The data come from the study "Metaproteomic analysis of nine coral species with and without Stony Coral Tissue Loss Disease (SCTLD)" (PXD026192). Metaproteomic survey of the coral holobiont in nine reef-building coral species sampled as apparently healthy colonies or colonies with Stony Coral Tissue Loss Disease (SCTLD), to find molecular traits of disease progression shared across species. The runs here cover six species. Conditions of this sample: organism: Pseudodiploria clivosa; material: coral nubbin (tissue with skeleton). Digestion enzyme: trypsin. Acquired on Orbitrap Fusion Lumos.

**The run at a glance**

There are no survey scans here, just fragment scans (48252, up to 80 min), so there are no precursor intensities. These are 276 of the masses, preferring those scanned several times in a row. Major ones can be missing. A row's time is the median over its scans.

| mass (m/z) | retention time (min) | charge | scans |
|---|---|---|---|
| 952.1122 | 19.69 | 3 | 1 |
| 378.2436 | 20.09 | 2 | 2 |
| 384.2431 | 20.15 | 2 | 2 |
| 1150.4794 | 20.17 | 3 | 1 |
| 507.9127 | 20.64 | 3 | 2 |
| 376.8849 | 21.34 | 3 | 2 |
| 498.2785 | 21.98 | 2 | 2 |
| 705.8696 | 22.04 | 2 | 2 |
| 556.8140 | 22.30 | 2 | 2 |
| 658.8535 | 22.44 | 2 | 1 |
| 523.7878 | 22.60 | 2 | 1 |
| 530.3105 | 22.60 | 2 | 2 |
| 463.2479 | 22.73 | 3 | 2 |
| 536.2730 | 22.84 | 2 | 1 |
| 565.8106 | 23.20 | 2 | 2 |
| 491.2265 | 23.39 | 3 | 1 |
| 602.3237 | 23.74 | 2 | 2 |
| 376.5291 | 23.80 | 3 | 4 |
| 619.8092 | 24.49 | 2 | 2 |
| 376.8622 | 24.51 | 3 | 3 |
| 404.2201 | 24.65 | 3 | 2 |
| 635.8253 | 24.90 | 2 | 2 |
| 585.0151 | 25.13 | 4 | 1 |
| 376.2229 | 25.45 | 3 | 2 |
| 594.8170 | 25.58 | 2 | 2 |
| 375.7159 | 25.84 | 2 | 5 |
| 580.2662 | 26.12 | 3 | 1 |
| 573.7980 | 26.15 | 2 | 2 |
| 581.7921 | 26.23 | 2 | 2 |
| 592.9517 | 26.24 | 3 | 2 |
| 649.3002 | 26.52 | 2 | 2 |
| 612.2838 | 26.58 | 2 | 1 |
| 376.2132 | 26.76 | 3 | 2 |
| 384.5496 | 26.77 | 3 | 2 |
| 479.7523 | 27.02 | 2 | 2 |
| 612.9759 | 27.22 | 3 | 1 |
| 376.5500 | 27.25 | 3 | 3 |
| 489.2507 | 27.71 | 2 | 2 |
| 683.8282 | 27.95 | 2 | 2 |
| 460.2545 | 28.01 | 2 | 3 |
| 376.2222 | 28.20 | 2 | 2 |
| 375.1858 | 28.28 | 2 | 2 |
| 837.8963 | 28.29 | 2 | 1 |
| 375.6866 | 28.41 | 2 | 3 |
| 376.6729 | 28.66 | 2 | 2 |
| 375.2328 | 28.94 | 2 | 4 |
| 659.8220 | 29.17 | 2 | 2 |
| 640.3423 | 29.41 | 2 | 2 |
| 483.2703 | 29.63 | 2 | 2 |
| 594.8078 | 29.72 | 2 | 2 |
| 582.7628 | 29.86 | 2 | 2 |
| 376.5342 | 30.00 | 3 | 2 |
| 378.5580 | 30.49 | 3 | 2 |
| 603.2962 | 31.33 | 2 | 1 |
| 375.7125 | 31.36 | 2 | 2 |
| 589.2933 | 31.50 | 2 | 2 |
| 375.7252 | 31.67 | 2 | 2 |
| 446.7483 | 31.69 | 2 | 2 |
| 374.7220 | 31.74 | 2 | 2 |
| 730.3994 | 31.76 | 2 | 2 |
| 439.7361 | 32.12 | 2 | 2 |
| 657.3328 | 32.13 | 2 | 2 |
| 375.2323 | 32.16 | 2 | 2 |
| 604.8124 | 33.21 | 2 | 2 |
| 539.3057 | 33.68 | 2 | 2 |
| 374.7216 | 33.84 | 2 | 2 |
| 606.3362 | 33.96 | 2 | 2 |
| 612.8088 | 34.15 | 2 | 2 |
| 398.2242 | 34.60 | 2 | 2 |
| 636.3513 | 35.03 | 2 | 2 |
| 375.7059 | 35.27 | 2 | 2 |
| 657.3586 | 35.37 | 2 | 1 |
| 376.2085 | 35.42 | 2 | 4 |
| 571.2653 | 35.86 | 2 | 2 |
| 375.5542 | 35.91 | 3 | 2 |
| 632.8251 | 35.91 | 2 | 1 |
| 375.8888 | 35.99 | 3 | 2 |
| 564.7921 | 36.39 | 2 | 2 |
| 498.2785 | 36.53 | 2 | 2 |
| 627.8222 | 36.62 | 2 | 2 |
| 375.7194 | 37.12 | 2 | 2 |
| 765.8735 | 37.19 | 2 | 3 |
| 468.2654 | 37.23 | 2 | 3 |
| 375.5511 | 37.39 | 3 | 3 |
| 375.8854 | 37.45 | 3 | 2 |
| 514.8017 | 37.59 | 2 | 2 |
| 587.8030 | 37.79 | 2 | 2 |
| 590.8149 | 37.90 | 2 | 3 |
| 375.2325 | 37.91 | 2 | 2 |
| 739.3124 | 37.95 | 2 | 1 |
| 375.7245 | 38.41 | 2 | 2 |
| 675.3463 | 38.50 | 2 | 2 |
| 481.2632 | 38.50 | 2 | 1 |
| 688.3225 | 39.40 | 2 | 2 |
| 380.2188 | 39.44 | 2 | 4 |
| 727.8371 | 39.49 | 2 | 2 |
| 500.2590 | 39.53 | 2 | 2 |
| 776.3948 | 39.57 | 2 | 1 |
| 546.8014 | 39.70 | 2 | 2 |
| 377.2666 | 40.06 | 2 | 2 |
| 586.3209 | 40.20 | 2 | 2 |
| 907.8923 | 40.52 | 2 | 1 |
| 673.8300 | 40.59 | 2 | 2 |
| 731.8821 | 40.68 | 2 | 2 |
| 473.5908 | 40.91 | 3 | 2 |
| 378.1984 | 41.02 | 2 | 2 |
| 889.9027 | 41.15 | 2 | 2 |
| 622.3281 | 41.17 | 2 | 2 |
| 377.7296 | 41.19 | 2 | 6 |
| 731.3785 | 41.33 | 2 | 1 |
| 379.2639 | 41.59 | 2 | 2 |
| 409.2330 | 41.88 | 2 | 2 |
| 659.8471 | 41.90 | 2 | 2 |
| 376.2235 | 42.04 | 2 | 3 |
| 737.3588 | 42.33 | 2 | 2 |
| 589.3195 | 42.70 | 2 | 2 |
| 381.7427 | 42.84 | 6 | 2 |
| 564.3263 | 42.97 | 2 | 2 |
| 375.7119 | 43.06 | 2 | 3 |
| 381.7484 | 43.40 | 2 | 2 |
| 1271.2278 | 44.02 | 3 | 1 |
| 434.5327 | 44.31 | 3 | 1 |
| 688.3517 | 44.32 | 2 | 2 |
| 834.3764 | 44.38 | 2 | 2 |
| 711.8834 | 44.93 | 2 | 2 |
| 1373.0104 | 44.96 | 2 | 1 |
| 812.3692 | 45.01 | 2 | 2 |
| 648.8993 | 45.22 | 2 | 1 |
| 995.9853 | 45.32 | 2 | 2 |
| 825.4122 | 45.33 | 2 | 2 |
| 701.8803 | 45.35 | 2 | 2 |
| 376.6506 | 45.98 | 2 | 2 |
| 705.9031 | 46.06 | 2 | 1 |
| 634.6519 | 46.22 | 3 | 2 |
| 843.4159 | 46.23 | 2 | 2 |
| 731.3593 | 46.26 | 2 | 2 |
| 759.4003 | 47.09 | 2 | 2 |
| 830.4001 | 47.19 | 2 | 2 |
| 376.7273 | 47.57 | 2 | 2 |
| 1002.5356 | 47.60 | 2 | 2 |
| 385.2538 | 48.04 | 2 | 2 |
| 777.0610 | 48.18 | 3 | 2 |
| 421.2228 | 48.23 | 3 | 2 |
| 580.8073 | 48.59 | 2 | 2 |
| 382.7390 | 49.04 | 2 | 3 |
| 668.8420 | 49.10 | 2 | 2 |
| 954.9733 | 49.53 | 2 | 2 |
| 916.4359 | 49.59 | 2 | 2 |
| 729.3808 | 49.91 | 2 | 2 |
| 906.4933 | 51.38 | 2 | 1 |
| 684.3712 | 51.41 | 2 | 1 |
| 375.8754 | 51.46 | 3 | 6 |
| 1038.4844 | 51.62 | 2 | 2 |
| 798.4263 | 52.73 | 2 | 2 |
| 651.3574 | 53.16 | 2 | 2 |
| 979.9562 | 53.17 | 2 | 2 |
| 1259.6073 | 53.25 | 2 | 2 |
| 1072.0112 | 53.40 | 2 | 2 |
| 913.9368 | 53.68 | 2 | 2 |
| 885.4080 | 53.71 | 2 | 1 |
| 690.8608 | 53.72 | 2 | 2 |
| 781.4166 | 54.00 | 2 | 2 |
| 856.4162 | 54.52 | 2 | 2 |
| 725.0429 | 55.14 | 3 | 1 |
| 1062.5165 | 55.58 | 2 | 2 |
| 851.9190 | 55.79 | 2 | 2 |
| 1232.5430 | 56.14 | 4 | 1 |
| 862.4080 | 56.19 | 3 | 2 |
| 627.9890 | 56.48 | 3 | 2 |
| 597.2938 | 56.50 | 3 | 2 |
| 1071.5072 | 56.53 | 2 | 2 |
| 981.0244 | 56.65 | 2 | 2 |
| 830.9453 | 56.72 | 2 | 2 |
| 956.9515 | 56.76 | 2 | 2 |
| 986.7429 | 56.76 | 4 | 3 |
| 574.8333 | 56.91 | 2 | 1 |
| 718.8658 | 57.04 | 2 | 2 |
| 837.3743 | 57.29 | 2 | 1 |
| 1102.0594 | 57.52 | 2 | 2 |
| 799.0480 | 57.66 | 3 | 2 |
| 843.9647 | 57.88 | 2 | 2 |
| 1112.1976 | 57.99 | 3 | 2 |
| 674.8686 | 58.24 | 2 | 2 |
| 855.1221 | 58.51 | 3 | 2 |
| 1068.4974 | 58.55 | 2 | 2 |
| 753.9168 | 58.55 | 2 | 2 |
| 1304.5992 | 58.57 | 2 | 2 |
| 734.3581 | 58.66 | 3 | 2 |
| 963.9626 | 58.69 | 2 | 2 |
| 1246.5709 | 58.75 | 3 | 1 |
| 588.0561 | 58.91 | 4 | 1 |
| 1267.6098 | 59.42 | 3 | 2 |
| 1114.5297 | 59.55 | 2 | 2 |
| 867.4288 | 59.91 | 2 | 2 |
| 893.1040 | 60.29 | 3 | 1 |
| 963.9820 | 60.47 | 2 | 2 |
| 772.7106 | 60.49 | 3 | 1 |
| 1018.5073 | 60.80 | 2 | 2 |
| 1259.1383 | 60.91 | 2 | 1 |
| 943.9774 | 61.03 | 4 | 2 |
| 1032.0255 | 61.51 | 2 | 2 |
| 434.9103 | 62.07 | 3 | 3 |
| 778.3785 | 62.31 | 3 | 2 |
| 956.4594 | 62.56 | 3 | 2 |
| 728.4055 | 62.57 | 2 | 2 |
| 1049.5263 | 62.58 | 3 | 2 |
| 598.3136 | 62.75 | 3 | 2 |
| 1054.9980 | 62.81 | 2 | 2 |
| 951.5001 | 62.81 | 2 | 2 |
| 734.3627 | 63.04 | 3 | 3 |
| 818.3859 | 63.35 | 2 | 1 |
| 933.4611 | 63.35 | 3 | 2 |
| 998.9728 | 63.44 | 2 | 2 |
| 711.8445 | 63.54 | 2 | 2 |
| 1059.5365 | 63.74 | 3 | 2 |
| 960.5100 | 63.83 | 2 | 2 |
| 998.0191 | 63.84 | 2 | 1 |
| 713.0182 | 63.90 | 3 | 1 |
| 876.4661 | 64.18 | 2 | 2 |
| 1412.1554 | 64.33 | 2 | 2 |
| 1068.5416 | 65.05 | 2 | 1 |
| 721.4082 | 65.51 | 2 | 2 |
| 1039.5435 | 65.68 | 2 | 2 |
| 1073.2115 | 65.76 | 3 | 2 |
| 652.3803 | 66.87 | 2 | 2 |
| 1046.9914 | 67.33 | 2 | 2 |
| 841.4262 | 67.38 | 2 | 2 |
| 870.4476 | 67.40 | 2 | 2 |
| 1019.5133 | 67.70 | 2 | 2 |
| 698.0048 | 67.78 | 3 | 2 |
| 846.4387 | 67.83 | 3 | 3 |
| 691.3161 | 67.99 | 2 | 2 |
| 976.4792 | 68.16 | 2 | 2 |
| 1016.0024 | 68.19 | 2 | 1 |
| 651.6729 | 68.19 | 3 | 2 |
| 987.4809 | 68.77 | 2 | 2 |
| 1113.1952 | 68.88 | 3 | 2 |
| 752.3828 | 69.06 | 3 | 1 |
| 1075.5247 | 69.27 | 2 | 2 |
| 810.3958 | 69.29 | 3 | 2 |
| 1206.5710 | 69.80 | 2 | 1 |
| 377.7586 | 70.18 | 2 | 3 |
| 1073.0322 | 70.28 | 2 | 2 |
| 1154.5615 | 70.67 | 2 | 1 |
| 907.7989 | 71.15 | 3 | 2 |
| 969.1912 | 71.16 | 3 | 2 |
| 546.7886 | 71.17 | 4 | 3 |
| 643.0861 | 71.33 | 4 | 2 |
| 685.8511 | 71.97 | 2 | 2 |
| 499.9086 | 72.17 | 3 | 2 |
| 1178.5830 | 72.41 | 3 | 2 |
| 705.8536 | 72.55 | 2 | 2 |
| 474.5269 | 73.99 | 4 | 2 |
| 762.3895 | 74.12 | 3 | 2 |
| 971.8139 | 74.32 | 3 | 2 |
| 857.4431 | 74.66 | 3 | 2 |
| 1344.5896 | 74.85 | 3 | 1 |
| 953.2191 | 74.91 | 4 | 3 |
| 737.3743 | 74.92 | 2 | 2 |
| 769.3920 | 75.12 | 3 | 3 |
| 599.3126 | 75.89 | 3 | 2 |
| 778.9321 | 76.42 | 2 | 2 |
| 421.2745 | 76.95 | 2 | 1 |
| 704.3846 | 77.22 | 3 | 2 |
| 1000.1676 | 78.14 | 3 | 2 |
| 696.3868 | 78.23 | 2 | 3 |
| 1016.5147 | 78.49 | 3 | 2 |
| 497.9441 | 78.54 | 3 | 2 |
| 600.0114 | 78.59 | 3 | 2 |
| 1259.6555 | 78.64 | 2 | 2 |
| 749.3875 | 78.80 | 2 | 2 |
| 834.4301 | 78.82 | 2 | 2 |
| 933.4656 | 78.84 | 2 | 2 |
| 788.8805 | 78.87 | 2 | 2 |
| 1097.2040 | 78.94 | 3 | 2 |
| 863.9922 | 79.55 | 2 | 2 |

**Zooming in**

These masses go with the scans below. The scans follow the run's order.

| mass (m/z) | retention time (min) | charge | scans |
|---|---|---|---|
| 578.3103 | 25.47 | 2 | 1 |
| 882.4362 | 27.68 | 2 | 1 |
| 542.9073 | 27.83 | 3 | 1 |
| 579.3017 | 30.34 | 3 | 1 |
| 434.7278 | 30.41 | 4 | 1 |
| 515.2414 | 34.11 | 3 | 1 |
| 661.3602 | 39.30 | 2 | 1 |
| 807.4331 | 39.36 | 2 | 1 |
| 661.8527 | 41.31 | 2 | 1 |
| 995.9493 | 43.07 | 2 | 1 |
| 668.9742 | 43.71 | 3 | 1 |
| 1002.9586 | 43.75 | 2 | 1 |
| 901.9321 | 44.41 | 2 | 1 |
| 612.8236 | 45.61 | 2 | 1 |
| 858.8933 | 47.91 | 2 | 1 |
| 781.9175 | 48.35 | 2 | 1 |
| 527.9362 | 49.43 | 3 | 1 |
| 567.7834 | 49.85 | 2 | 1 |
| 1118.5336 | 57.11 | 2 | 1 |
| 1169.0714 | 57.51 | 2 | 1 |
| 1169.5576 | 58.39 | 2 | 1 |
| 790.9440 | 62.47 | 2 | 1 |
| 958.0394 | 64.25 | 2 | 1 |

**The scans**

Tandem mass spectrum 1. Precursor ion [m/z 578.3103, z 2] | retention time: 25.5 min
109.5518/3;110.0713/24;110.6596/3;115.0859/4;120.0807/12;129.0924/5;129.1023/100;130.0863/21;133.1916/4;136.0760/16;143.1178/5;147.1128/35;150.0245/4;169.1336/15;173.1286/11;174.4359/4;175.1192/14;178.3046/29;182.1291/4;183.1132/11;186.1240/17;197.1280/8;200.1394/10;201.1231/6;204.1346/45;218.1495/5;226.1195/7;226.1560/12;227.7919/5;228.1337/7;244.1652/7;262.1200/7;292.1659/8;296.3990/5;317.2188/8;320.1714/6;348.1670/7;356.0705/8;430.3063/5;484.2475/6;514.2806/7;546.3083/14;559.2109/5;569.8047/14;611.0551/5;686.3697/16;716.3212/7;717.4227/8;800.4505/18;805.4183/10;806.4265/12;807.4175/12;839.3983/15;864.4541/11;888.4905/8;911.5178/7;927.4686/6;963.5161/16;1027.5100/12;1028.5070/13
Matched peaks: 129.1023: y1-H2O, 204.1346: y2, 147.1128: y1, 130.0863: y1-NH3, 800.4505: y8-CH4SO, 186.1240: y2-H2O, 136.0760: immonium Y, 963.5161: y9-CH4SO, 839.3983: b7, 546.3083: precursor-CH4SO²⁺, 1028.5070: y9 M+1, 1027.5100: y9, 864.4541: y8, 717.4227: y7, 317.2188: y3, 292.1659: b2, 430.3063: y4
Rank 1: KYM(+15.99)GSE(+14.02)LLGK [very likely, 85%]

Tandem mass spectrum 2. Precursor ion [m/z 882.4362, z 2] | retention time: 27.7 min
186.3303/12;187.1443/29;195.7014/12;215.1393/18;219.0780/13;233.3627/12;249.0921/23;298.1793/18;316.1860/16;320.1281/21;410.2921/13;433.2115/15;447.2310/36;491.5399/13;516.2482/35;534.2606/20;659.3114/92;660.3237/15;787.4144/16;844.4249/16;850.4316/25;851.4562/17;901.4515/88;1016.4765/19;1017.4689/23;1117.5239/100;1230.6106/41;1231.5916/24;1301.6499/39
Matched peaks: 1117.5239: y11, 659.3114: y6, 901.4515: y9, 1230.6106: y12, 1301.6499: y13, 447.2310: y4, 516.2482: b5-H2O, 187.1443: a2, 850.4316: precursor-CH4SO²⁺, 249.0921: internal TM(+15.99), 320.1281: internal TM(+15.99)A, 534.2606: b5, 1016.4765: y10, 298.1793: b3-H2O, 215.1393: b2, 787.4144: y7, 844.4249: y8, 316.1860: b3, 433.2115: internal LTM(+15.99)A, 219.0780: internal M(+15.99)A
Rank 1: TLTM(+15.99)AITDGGKPDNTGR [near certain, 99%]

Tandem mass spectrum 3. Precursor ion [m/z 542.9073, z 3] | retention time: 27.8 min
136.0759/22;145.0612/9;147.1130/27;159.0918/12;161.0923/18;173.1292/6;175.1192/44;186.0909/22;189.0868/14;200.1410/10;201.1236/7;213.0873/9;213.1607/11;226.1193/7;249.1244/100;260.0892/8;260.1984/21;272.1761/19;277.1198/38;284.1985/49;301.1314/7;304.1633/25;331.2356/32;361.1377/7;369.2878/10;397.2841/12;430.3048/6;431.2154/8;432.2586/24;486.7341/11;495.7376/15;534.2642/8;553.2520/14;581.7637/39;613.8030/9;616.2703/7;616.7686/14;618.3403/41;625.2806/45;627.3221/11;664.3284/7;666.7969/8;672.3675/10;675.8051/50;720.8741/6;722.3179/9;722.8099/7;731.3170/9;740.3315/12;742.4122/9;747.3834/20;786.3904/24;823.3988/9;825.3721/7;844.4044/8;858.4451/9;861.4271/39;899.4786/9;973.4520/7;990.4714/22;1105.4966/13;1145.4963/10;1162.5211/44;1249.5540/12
Matched peaks: 249.1244: a2, 675.8051: y11²⁺, 625.2806: y10²⁺, 1162.5211: y9, 175.1192: y1, 618.3403: y4, 581.7637: y9²⁺, 861.4271: y6, 277.1198: b2, 304.1633: y2, 432.2586: y3, 990.4714: y7, 747.3834: y5, 161.0923: internal TS-CO, 495.7376: y7²⁺, 616.7686: y10-NH3²⁺, 553.2520: y8²⁺, 189.0868: internal TS, 1105.4966: y8, 740.3315: y12²⁺, 1249.5540: y10, 159.0918: immonium W, 486.7341: y7-H2O²⁺, 1145.4963: y9-NH3, 145.0612: internal SG, 731.3170: y12-H2O²⁺, 260.0892: internal SGD, 666.7969: y11-H2O²⁺, 431.2154: y6²⁺, 844.4044: y6-NH3, 973.4520: y7-NH3, 361.1377: internal TSGD, 616.2703: y10-H2O²⁺
Rank 1: FETSGDENEWKER [near certain, 99%]

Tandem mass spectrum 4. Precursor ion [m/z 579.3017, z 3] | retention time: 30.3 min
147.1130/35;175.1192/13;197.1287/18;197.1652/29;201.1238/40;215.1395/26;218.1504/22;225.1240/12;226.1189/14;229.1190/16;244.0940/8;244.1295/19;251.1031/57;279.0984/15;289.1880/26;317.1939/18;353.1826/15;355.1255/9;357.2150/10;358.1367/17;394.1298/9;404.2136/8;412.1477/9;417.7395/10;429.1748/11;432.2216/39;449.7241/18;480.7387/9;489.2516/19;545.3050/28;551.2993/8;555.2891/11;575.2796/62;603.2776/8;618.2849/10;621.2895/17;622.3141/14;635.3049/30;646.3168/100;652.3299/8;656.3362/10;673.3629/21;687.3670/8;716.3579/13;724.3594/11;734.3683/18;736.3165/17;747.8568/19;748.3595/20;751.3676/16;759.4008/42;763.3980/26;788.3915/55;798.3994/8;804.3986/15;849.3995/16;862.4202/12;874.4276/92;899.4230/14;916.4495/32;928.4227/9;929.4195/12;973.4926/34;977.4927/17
Matched peaks: 646.3168: y7, 874.4276: y9, 575.2796: y6, 251.1031: internal DY-CO, 759.4008: y8, 201.1238: y2-NH3, 147.1130: y1, 973.4926: y10, 635.3049: b5, 289.1880: y3, 763.3980: b6, 218.1504: y2, 748.3595: y14²⁺ M+1, 747.8568: y14²⁺, 244.1295: internal DK, 489.2516: b8²⁺, 977.4927: b8, 358.1367: internal AGND, 229.1190: internal ID, 751.3676: b14-NH3²⁺, 279.0984: internal DY, 804.3986: y15²⁺, 724.3594: b13²⁺, 357.2150: b3, 480.7387: b8-NH3²⁺, 404.2136: y4, 551.2993: y11²⁺
Rank 1: KIDYDKVDIAGNDAAK [near certain, 99%]

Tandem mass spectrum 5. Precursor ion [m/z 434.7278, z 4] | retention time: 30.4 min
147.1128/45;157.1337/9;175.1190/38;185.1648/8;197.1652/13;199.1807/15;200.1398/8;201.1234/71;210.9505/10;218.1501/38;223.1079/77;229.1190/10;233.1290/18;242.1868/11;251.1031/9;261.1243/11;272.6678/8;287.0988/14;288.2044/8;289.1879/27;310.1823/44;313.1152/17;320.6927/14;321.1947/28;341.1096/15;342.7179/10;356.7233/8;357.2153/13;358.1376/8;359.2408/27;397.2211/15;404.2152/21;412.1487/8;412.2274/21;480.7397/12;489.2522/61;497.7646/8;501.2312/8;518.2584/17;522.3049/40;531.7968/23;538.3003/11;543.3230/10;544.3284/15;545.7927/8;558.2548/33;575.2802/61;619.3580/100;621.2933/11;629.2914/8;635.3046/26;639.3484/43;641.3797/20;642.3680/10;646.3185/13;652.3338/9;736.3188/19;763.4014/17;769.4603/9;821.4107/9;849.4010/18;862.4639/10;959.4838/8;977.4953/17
The same neutral mass as scan 4, at another charge and at about the same time. The peaks in common include scan 4's b8, b8²⁺, y1, y2, y3, y4, y6 and y7.
Matched peaks: 201.1234: y2-NH3, 575.2802: y6, 489.2522: b8²⁺, 147.1128: y1, 218.1501: y2, 558.2548: y6-NH3, 289.1879: y3, 635.3046: b5, 404.2152: y4, 518.2584: y5, 977.4953: b8, 763.4014: b6, 287.0988: internal GND, 646.3185: y7, 357.2153: b3, 480.7397: b8-NH3²⁺, 242.1868: b2, 862.4639: b7, 501.2312: y5-NH3, 959.4838: b8-H2O, 629.2914: y7-NH3, 200.1398: y2-H2O, 358.1376: internal AGND, 545.7927: b9²⁺
Rank 1: KIDYDKVDIAGNDAAK [near certain, 99%]

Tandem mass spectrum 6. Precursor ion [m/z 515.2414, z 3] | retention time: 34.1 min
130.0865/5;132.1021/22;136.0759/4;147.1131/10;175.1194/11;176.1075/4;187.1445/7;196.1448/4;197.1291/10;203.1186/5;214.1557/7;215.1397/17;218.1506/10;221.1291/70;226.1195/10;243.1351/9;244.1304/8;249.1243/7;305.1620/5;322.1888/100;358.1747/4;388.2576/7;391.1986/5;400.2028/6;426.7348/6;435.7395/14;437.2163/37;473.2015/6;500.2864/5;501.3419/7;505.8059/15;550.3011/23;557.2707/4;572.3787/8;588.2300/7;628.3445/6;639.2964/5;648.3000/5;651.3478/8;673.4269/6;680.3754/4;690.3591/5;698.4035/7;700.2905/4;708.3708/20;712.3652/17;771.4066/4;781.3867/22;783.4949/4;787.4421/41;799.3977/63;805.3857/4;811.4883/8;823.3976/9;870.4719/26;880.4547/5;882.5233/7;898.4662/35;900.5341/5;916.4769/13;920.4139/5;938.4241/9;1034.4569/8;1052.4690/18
Matched peaks: none made
Rank 1: unassigned

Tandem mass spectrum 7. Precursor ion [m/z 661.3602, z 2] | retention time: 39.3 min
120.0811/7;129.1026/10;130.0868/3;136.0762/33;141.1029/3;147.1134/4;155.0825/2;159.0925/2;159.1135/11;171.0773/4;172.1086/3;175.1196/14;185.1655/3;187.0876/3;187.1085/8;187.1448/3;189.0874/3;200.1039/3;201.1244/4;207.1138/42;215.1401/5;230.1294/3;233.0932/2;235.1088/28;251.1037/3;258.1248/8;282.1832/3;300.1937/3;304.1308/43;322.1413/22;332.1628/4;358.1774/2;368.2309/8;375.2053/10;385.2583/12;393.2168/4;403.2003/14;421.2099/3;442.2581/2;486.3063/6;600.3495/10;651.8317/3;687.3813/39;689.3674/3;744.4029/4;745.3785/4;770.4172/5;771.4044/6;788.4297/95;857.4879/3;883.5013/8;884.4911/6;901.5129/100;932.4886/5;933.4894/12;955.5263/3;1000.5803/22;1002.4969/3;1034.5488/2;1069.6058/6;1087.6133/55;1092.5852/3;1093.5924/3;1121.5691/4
Matched peaks: 901.5129: y8, 788.4297: y7, 1087.6133: y10, 304.1308: b3-H2O, 207.1138: a2, 687.3813: y6, 136.0762: immonium Y, 235.1088: b2, 1000.5803: y9, 322.1413: b3, 175.1196: y1, 403.2003: b4-H2O, 385.2583: y3, 159.1135: internal SV-CO, 600.3495: y5, 368.2309: y3-NH3, 187.1085: internal SV, 883.5013: y8-H2O, 486.3063: y4, 884.4911: y8-NH3, 771.4044: y7-NH3, 1069.6058: y10-H2O, 215.1401: internal LT, 770.4172: y7-H2O, 171.0773: internal TS-H2O, 393.2168: a4, 300.1937: internal SVL, 187.1448: internal LT-CO, 189.0874: internal TS, 251.1037: internal YS, 421.2099: b4, 282.1832: internal SVL-H2O, 233.0932: internal YS-H2O, 442.2581: y8-H2O²⁺
Rank 1: AYSVLTSNTPLR [near certain, 99%]

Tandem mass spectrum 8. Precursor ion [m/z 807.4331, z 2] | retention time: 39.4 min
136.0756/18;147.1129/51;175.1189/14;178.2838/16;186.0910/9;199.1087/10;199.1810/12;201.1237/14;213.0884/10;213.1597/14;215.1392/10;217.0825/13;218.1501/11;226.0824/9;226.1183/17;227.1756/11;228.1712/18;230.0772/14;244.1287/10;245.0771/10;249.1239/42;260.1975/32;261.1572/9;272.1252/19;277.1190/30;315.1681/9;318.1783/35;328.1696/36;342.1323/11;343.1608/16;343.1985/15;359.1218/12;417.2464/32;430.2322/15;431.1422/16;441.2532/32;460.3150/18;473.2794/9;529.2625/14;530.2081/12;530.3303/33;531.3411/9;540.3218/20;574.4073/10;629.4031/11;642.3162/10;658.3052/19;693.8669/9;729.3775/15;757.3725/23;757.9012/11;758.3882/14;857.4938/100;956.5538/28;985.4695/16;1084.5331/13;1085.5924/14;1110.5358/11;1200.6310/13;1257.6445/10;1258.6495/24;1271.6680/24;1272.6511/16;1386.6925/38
Matched peaks: 857.4938: y8, 147.1129: y1, 1386.6925: y13, 328.1696: internal VPM, 318.1783: y3, 530.3303: y5, 441.2532: internal PMVL, 417.2464: y4, 956.5538: y9, 1271.6680: y12, 757.3725: b7, 540.3218: internal PMVLV, 658.3052: b6, 228.1712: b2, 431.1422: internal DADE, 985.4695: b9, 729.3775: a7, 343.1985: b3, 1085.5924: y10, 529.2625: b5, 213.1597: internal VL, 1200.6310: y11, 1084.5331: b10, 217.0825: internal DE-CO, 629.4031: y6, 757.9012: y14²⁺, 244.1287: y2-NH3, 245.0771: internal DE, 315.1681: internal KDA, 261.1572: y2
Rank 1: VKDADEVPMVLVGNK [near certain, 99%]

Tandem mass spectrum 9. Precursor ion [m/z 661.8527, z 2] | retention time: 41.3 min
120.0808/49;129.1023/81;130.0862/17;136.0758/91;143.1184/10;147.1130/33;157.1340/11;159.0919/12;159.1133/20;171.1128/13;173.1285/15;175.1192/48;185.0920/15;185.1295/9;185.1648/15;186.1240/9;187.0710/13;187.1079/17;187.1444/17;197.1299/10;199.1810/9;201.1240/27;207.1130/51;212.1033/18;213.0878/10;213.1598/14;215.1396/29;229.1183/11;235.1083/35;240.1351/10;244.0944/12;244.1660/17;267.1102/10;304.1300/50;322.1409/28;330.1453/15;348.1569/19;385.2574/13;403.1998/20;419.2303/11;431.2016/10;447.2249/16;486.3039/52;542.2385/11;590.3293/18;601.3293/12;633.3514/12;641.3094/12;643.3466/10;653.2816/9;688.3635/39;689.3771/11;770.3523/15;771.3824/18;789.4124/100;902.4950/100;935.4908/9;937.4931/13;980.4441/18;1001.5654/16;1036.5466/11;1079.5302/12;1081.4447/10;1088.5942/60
Compared with scan 7, the neutral mass is about 0.99 Da heavier. Shared peaks include scan 7's b2, b3, y1, y3 and y4. Shifted by that mass: that scan's y5 to 601.3293, y6 to 688.3635, y7 to 789.4124, y8 to 902.4950, y9 to 1001.5654.
Matched peaks: 902.4950: y8, 789.4124: y7, 136.0758: immonium Y, 1088.5942: y10, 486.3039: y4, 207.1130: a2, 304.1300: b3-H2O, 175.1192: y1, 688.3635: y6, 235.1083: b2, 215.1396: internal LT, 322.1409: b3, 403.1998: b4-H2O, 159.1133: internal SV-CO, 187.1079: internal SV, 187.1444: internal LT-CO, 1001.5654: y9, 185.1648: internal VL-CO, 213.1598: internal VL, 385.2574: y3, 601.3293: y5, 197.1299: internal LT-H2O
Rank 1: AYSVLTSN(+0.98)TPLR [near certain, 99%]

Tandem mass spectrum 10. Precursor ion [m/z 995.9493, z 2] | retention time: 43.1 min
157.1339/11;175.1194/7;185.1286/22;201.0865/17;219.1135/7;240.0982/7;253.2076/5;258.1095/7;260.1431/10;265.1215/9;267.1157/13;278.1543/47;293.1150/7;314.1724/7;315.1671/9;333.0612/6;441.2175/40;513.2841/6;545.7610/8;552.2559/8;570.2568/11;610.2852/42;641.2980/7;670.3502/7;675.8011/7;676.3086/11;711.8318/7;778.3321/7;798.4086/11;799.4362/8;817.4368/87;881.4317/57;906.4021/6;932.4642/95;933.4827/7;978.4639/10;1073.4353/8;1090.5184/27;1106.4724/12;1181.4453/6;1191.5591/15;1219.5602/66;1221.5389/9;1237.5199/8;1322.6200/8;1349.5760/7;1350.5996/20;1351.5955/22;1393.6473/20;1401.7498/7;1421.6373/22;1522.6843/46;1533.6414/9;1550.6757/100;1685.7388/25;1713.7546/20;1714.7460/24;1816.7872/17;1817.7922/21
Matched peaks: 1550.6757: b13, 1219.5602: b10, 278.1543: y2, 1522.6843: a13, 610.2852: b10²⁺, 441.2175: y3, 1090.5184: b9, 1685.7388: a14, 1714.7460: b14 M+1, 185.1286: b2, 1351.5955: b11 M+1, 1421.6373: b12, 1393.6473: a12, 1350.5996: b11, 1713.7546: b14, 201.0865: internal AE, 1191.5591: a10, 570.2568: y4, 157.1339: a2, 676.3086: b11²⁺ M+1, 798.4086: b7, 260.1431: y2-H2O, 1533.6414: b13-NH3, 552.2559: y4-H2O, 545.7610: b9²⁺, 293.1150: internal YE, 1349.5760: y10, 641.2980: y5, 240.0982: internal EQ-H2O, 675.8011: b11²⁺, 258.1095: internal EQ, 314.1724: b3
Rank 1: LAEQAERYEEMAEYMK [near certain, 99%]

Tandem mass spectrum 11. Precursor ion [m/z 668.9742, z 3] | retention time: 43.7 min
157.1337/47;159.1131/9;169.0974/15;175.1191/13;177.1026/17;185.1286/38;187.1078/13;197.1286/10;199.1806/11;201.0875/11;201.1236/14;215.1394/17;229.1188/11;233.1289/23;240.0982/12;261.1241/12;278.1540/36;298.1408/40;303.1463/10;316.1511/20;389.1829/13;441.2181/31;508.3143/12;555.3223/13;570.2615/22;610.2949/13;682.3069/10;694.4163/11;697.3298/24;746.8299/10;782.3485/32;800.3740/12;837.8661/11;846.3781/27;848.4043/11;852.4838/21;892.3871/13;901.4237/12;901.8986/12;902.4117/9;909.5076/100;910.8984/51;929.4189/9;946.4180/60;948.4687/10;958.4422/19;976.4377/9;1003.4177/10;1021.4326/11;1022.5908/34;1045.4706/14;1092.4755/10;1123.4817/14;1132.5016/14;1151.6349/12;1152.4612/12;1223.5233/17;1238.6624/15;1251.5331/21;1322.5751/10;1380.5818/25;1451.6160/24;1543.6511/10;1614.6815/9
Matched peaks: 946.4180: y15²⁺, 910.8984: y14²⁺, 157.1337: a2, 185.1286: b2, 278.1540: y2, 782.3485: y12²⁺, 441.2181: y3, 846.3781: y13²⁺, 570.2615: y4, 901.8986: y14-H2O²⁺, 837.8661: y13-NH3²⁺, 746.8299: y11²⁺, 682.3069: y10²⁺
Rank 1: LAEQAERYE(+14.02)EMAEYMK [long shot, 30%] / LAEQAERYEE(+14.02)MAEYMK [long shot, 30%] / LAEQAER(+14.02)YEEMAEYMK [long shot, 10%]
The fragments leave the site open.

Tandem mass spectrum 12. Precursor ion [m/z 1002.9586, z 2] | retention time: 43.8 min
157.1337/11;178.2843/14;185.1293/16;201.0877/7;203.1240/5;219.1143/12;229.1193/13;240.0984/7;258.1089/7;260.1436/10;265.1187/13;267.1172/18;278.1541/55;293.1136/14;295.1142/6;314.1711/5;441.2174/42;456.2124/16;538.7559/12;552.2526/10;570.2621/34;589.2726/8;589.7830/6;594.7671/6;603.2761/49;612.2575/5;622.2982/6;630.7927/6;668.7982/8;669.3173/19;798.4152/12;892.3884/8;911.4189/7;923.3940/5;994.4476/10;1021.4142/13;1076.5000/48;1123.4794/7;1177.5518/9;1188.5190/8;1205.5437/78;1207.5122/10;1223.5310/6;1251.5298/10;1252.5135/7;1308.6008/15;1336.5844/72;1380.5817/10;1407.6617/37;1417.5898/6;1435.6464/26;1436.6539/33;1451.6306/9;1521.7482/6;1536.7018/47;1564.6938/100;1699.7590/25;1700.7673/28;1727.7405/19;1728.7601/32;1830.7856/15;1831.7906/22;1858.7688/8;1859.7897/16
Matched peaks: 1564.6938: b13, 278.1541: y2, 1536.7018: a13, 441.2174: y3, 1407.6617: a12, 570.2621: y4, 1436.6539: b12 M+1, 1700.7673: a14 M+1, 1435.6464: b12, 1699.7590: a14, 1727.7405: b14, 185.1293: b2, 798.4152: b7, 157.1337: a2, 260.1436: y2-H2O, 994.4476: precursor-NH3²⁺, 552.2526: y4-H2O, 1207.5122: y9, 1858.7688: b15, 314.1711: b3
Rank 1: LAEQAERYE(+14.02)EMAEYMK [long shot, 20%] / LAEQAERYEE(+14.02)MAEYMK [long shot, 20%]
The fragments leave the site open.

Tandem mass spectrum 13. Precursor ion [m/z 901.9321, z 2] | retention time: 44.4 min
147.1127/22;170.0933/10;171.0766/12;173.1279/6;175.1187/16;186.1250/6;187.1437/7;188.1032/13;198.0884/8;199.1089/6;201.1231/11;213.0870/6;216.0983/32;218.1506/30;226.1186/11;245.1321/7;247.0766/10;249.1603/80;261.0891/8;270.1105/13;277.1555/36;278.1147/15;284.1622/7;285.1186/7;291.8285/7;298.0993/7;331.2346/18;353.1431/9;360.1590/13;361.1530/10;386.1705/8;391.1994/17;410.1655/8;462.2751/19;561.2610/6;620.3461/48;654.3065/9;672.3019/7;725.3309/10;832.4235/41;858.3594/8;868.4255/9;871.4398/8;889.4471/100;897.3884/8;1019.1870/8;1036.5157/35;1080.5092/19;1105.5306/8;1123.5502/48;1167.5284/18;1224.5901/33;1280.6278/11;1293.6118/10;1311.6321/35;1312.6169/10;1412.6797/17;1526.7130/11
Matched peaks: none made
Rank 1: none found

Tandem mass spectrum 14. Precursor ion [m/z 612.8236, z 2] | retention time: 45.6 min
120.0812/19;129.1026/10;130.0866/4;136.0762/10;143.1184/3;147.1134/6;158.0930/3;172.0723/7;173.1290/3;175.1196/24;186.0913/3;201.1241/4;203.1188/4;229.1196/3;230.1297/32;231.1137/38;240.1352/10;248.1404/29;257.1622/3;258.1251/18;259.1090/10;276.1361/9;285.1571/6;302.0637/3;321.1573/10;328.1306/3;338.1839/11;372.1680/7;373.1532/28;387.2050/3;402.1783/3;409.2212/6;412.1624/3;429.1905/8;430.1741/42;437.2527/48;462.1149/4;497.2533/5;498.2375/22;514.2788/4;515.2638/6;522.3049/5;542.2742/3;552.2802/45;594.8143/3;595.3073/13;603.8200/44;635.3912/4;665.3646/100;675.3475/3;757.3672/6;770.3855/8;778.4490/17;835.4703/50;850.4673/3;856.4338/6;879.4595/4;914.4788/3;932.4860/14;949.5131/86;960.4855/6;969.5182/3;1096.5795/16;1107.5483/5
Matched peaks: none made
Rank 1: unassigned

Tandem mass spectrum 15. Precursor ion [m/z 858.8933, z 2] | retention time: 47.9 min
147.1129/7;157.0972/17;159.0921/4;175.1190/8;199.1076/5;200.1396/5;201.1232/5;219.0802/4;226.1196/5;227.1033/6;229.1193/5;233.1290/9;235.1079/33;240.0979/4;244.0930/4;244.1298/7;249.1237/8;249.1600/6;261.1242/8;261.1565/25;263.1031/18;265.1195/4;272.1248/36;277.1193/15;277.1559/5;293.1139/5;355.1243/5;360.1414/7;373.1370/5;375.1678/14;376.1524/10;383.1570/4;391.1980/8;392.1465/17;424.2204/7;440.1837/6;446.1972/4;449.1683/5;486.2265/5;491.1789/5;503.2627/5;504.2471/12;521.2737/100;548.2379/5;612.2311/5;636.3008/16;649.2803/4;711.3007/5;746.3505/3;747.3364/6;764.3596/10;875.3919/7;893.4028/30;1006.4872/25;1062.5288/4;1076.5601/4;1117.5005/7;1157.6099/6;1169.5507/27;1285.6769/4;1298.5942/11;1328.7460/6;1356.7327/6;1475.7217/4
Matched peaks: 521.2737: y4, 272.1248: b3, 235.1079: internal DF-CO, 893.4028: y7, 1169.5507: y9, 1006.4872: y8, 261.1565: y2, 263.1031: internal DF, 392.1465: internal DFE, 157.0972: b2, 636.3008: y5, 277.1193: internal FE, 375.1678: internal PYN, 504.2471: y4-NH3, 1298.5942: y10, 764.3596: y6, 376.1524: internal DPY, 233.1290: internal PY-CO, 249.1237: internal FE-CO, 261.1242: internal PY, 244.1298: a3, 147.1129: y1, 875.3919: y7-H2O, 424.2204: y3, 747.3364: y6-NH3, 249.1600: internal YI-CO, 440.1837: internal FEY, 293.1139: internal EY, 355.1243: internal EQD-H2O, 503.2627: y4-H2O, 548.2379: b5, 711.3007: b6, 373.1370: internal EQD, 277.1559: internal YI, 265.1195: internal EY-CO, 244.0930: internal QD, 746.3505: y6-H2O
Rank 1: GVDFEYIEQDPYNK [near certain, 99%]

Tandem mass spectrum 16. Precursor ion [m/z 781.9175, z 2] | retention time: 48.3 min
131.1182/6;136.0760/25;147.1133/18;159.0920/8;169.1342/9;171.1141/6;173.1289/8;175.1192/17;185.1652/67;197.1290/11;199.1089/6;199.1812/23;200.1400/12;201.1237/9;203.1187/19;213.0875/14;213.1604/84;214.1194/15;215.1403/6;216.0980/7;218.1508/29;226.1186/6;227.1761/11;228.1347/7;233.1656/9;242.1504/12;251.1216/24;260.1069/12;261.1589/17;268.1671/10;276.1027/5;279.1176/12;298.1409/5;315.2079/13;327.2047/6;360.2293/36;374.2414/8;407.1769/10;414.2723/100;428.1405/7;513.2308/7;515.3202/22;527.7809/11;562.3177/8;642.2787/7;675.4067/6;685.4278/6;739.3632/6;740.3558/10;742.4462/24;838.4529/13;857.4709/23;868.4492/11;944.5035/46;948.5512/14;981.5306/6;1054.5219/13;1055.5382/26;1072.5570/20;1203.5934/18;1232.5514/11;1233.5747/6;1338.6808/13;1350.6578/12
Matched peaks: 414.2723: y4, 213.1604: b2, 185.1652: a2, 944.5035: y10, 360.2293: b3, 218.1508: y2, 1055.5382: y11-NH3, 742.4462: y8, 251.1216: internal FM-CO, 857.4709: y9, 515.3202: y5, 1072.5570: y11, 147.1133: y1, 1203.5934: y12, 261.1589: internal LF, 1350.6578: y13, 200.1400: y2-H2O, 260.1069: internal MQ, 279.1176: internal FM, 197.1290: internal PV, 527.7809: y11-H2O²⁺, 268.1671: internal PVA, 407.1769: internal FMQ, 201.1237: y2-NH3, 169.1342: internal PV-CO, 233.1656: internal LF-CO, 216.0980: internal QS, 228.1347: internal GGL, 171.1141: internal GL, 215.1403: internal LT, 685.4278: y7, 199.1089: internal TP
Rank 1: VLFMQSDGGLTPVAK [near certain, 99%]

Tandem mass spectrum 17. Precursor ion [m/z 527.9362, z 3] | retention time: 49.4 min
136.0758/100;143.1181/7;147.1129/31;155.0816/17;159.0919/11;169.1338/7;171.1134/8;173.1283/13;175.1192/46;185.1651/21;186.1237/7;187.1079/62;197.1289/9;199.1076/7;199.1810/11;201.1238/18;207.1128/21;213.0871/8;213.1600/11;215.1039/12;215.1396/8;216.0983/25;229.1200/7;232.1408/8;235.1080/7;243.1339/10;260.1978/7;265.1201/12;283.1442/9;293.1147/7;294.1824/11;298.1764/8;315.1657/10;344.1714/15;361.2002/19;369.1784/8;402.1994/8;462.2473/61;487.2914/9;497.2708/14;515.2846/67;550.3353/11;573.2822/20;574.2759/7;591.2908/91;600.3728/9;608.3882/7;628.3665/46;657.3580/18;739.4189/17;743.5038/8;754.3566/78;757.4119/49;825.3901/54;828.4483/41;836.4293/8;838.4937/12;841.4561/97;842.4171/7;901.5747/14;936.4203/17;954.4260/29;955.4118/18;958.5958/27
Matched peaks: none made
Rank 1: unidentified

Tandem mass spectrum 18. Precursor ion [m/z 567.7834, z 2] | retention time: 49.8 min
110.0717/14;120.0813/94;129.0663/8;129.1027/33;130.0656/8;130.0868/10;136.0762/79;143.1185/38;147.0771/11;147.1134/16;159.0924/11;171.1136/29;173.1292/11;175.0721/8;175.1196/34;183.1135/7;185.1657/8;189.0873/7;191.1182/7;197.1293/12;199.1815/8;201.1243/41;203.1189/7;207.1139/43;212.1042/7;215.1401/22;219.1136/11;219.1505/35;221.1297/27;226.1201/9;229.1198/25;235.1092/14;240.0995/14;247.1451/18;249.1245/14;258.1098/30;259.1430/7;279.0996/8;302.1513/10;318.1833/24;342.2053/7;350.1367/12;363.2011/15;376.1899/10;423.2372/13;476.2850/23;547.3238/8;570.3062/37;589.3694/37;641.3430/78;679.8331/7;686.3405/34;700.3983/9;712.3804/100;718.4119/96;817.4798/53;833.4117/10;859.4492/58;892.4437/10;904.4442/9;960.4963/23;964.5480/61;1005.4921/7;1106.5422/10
Matched peaks: 712.3804: y6, 120.0813: immonium F, 641.3430: y5, 859.4492: y7, 570.3062: y4, 175.1196: y1, 258.1098: b3-H2O, 960.4963: y8, 423.2372: y3, 147.0771: a2, 175.0721: b2, 259.1430: y2-NH3
Rank 1: SSTFAAFFTR [near certain, 99%]

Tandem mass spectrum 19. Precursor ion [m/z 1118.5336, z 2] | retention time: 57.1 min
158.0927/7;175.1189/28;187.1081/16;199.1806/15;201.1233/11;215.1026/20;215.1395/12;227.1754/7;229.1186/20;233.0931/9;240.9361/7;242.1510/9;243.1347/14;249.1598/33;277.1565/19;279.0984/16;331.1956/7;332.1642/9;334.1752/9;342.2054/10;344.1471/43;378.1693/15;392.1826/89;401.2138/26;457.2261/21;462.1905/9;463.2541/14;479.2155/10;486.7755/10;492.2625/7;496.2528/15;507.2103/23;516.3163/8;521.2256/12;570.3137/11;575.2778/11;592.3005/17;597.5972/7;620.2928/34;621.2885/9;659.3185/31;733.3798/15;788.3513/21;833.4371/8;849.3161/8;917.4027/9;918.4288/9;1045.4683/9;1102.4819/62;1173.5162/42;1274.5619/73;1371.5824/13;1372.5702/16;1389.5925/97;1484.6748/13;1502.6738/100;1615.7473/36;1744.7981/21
Matched peaks: 1389.5925: y12, 392.1826: internal YEV, 1274.5619: y11, 1102.4819: y9, 1173.5162: y10, 249.1598: a2, 659.3185: y5, 175.1189: y1, 788.3513: y6, 277.1565: b2, 1372.5702: y12-NH3, 496.2528: y4, 1371.5824: y12-H2O, 521.2256: internal YEVE, 342.2054: internal VEI, 917.4027: y7, 1045.4683: y8, 158.0927: y1-NH3
Rank 1: LYEVEIVDTAGQEEYSSFR picked at isotope +1 [toss-up, 55%] / LYEVEVIDTAGQEEYSSFR picked at isotope +1 [toss-up, 40%]
The peaks leave doubt about the order of one residue pair.

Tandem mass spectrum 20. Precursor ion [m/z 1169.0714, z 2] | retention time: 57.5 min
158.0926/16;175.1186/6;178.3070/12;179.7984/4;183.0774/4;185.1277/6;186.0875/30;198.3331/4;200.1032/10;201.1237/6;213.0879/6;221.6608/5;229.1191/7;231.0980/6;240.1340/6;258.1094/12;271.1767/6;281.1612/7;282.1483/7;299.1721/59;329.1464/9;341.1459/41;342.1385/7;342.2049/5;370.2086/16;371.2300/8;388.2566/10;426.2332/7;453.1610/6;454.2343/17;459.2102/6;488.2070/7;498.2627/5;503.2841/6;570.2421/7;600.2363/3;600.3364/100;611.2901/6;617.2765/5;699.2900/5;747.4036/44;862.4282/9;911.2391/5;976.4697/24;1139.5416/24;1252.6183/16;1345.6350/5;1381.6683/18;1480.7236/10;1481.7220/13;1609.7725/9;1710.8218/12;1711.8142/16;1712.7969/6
Matched peaks: 600.3364: y5, 299.1721: b3, 747.4036: y6, 341.1459: internal PDQ, 186.0875: b2, 976.4697: y8, 1139.5416: y9, 1381.6683: y11, 1252.6183: y10, 370.2086: b4, 158.0926: a2, 1711.8142: y14 M+1, 1481.7220: y12 M+1, 1710.8218: y14, 258.1094: internal QE, 388.2566: y3, 200.1032: internal AQ, 1480.7236: y12, 862.4282: y7, 329.1464: internal AQE, 1609.7725: y13, 371.2300: y3-NH3, 229.1191: internal EV, 281.1612: b3-H2O, 282.1483: b3-NH3, 503.2841: y4, 231.0980: internal ET, 185.1277: internal AL, 459.2102: internal ETEV, 213.0879: internal PD, 201.1237: internal EV-CO, 271.1767: a3, 498.2627: b5, 342.2049: internal VEL
Rank 1: NALAQETEVELYNDFPDQIK [near certain, 99%]

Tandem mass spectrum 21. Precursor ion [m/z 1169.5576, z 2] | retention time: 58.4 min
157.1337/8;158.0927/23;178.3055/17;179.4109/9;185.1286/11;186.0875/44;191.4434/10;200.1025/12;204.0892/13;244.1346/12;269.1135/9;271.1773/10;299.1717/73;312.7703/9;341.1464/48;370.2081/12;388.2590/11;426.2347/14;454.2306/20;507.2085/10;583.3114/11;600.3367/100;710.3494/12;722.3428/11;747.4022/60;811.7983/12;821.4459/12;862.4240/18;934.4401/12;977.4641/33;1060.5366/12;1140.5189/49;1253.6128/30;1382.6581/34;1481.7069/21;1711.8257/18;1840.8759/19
Against scan 20, the neutral mass is about 0.97 Da heavier. The peaks in common include that scan's b2, b3, b4, y3, y5, y6 and y7. Moved by the same mass: that scan's y8 to 977.4641, y9 to 1140.5189, y10 to 1253.6128, y11 to 1382.6581, y12 to 1481.7069.
Matched peaks: 600.3367: y5, 299.1717: b3, 747.4022: y6, 1140.5189: y9, 341.1464: internal PDQ, 186.0875: b2, 1382.6581: y11, 977.4641: y8, 1253.6128: y10, 158.0927: a2, 1481.7069: y12, 454.2306: internal PDQI, 1840.8759: y15, 1711.8257: y14, 862.4240: y7, 200.1025: internal AQ, 710.3494: b7-H2O, 370.2081: b4, 583.3114: y5-NH3, 185.1286: internal AL, 388.2590: y3, 507.2085: internal LYN(+0.98)D, 271.1773: a3, 157.1337: internal AL-CO
Rank 1: NALAQETEVELYN(+0.98)DFPDQIK [near certain, 99%]

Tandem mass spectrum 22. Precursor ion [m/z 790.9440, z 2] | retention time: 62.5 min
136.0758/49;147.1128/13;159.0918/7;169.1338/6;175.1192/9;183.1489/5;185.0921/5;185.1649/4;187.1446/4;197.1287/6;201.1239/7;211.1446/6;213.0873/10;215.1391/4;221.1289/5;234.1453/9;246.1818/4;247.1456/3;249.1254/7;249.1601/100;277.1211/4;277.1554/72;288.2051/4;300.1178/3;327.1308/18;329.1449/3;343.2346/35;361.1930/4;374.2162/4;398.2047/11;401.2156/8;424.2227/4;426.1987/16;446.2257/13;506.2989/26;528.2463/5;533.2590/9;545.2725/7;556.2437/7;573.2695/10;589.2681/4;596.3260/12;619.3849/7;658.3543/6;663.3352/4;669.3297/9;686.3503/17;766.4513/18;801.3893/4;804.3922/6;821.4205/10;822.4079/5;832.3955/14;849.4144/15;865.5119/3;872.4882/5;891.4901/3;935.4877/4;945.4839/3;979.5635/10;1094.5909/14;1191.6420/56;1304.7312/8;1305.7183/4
Matched peaks: 249.1601: a2, 277.1554: b2, 1191.6420: y10, 136.0758: immonium Y, 343.2346: y3, 506.2989: y4, 766.4513: y6, 327.1308: internal PDN, 686.3503: internal PDNVFL, 426.1987: internal PDNV, 1094.5909: y9, 147.1128: y1, 596.3260: y10²⁺, 573.2695: internal PDNVF, 213.0873: internal PD, 979.5635: y8, 1304.7312: y11, 619.3849: y5, 197.1287: internal PV, 211.1446: internal IP, 169.1338: internal PV-CO, 185.0921: internal PD-CO, 183.1489: internal IP-CO, 246.1818: y2, 424.2227: internal FLY, 329.1449: internal DNV, 247.1456: internal VF
Rank 1: YLIPDNVFLYPVK [near certain, 99%]

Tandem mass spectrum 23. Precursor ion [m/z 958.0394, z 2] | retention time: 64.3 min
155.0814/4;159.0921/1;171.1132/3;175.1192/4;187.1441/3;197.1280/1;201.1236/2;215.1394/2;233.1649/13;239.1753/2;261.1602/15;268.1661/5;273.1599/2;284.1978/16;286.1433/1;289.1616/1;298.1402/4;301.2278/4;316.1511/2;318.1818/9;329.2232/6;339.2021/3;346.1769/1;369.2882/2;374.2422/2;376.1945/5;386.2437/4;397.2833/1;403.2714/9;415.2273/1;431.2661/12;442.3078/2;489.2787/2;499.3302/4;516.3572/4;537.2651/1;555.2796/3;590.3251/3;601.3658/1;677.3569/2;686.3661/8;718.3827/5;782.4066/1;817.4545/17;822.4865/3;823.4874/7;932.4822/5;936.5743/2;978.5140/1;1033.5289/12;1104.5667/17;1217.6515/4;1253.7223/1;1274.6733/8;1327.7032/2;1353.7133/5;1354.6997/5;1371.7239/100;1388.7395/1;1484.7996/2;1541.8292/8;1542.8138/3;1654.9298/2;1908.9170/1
Matched peaks: none made
Rank 1: none found

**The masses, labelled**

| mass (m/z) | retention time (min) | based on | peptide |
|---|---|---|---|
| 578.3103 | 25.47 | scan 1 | KYM(+15.99)GSE(+14.02)LLGK |
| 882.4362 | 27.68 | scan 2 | TLTM(+15.99)AITDGGKPDNTGR |
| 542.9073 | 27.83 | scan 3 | FETSGDENEWKER |
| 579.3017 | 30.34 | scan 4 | KIDYDKVDIAGNDAAK |
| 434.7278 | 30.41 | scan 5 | KIDYDKVDIAGNDAAK |
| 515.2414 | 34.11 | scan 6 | no label |
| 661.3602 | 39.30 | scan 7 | AYSVLTSNTPLR |
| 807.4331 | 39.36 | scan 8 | VKDADEVPMVLVGNK |
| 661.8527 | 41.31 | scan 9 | AYSVLTSN(+0.98)TPLR |
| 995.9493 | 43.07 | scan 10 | LAEQAERYEEMAEYMK |
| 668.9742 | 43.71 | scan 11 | LAEQAERYE(+14.02)EMAEYMK (only a guess) |
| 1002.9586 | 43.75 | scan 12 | LAEQAERYE(+14.02)EMAEYMK (only a guess) |
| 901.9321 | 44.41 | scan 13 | no label |
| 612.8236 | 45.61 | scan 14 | no label |
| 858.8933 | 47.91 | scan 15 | GVDFEYIEQDPYNK |
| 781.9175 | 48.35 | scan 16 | VLFMQSDGGLTPVAK |
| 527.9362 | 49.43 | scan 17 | no label |
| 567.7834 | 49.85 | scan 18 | SSTFAAFFTR |
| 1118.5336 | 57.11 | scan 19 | LYEVEIVDTAGQEEYSSFR picked at isotope +1 (uncertain) |
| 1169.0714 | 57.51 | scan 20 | NALAQETEVELYNDFPDQIK |
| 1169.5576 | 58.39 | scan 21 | NALAQETEVELYN(+0.98)DFPDQIK |
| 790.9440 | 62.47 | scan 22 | YLIPDNVFLYPVK |
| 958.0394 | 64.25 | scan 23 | no label |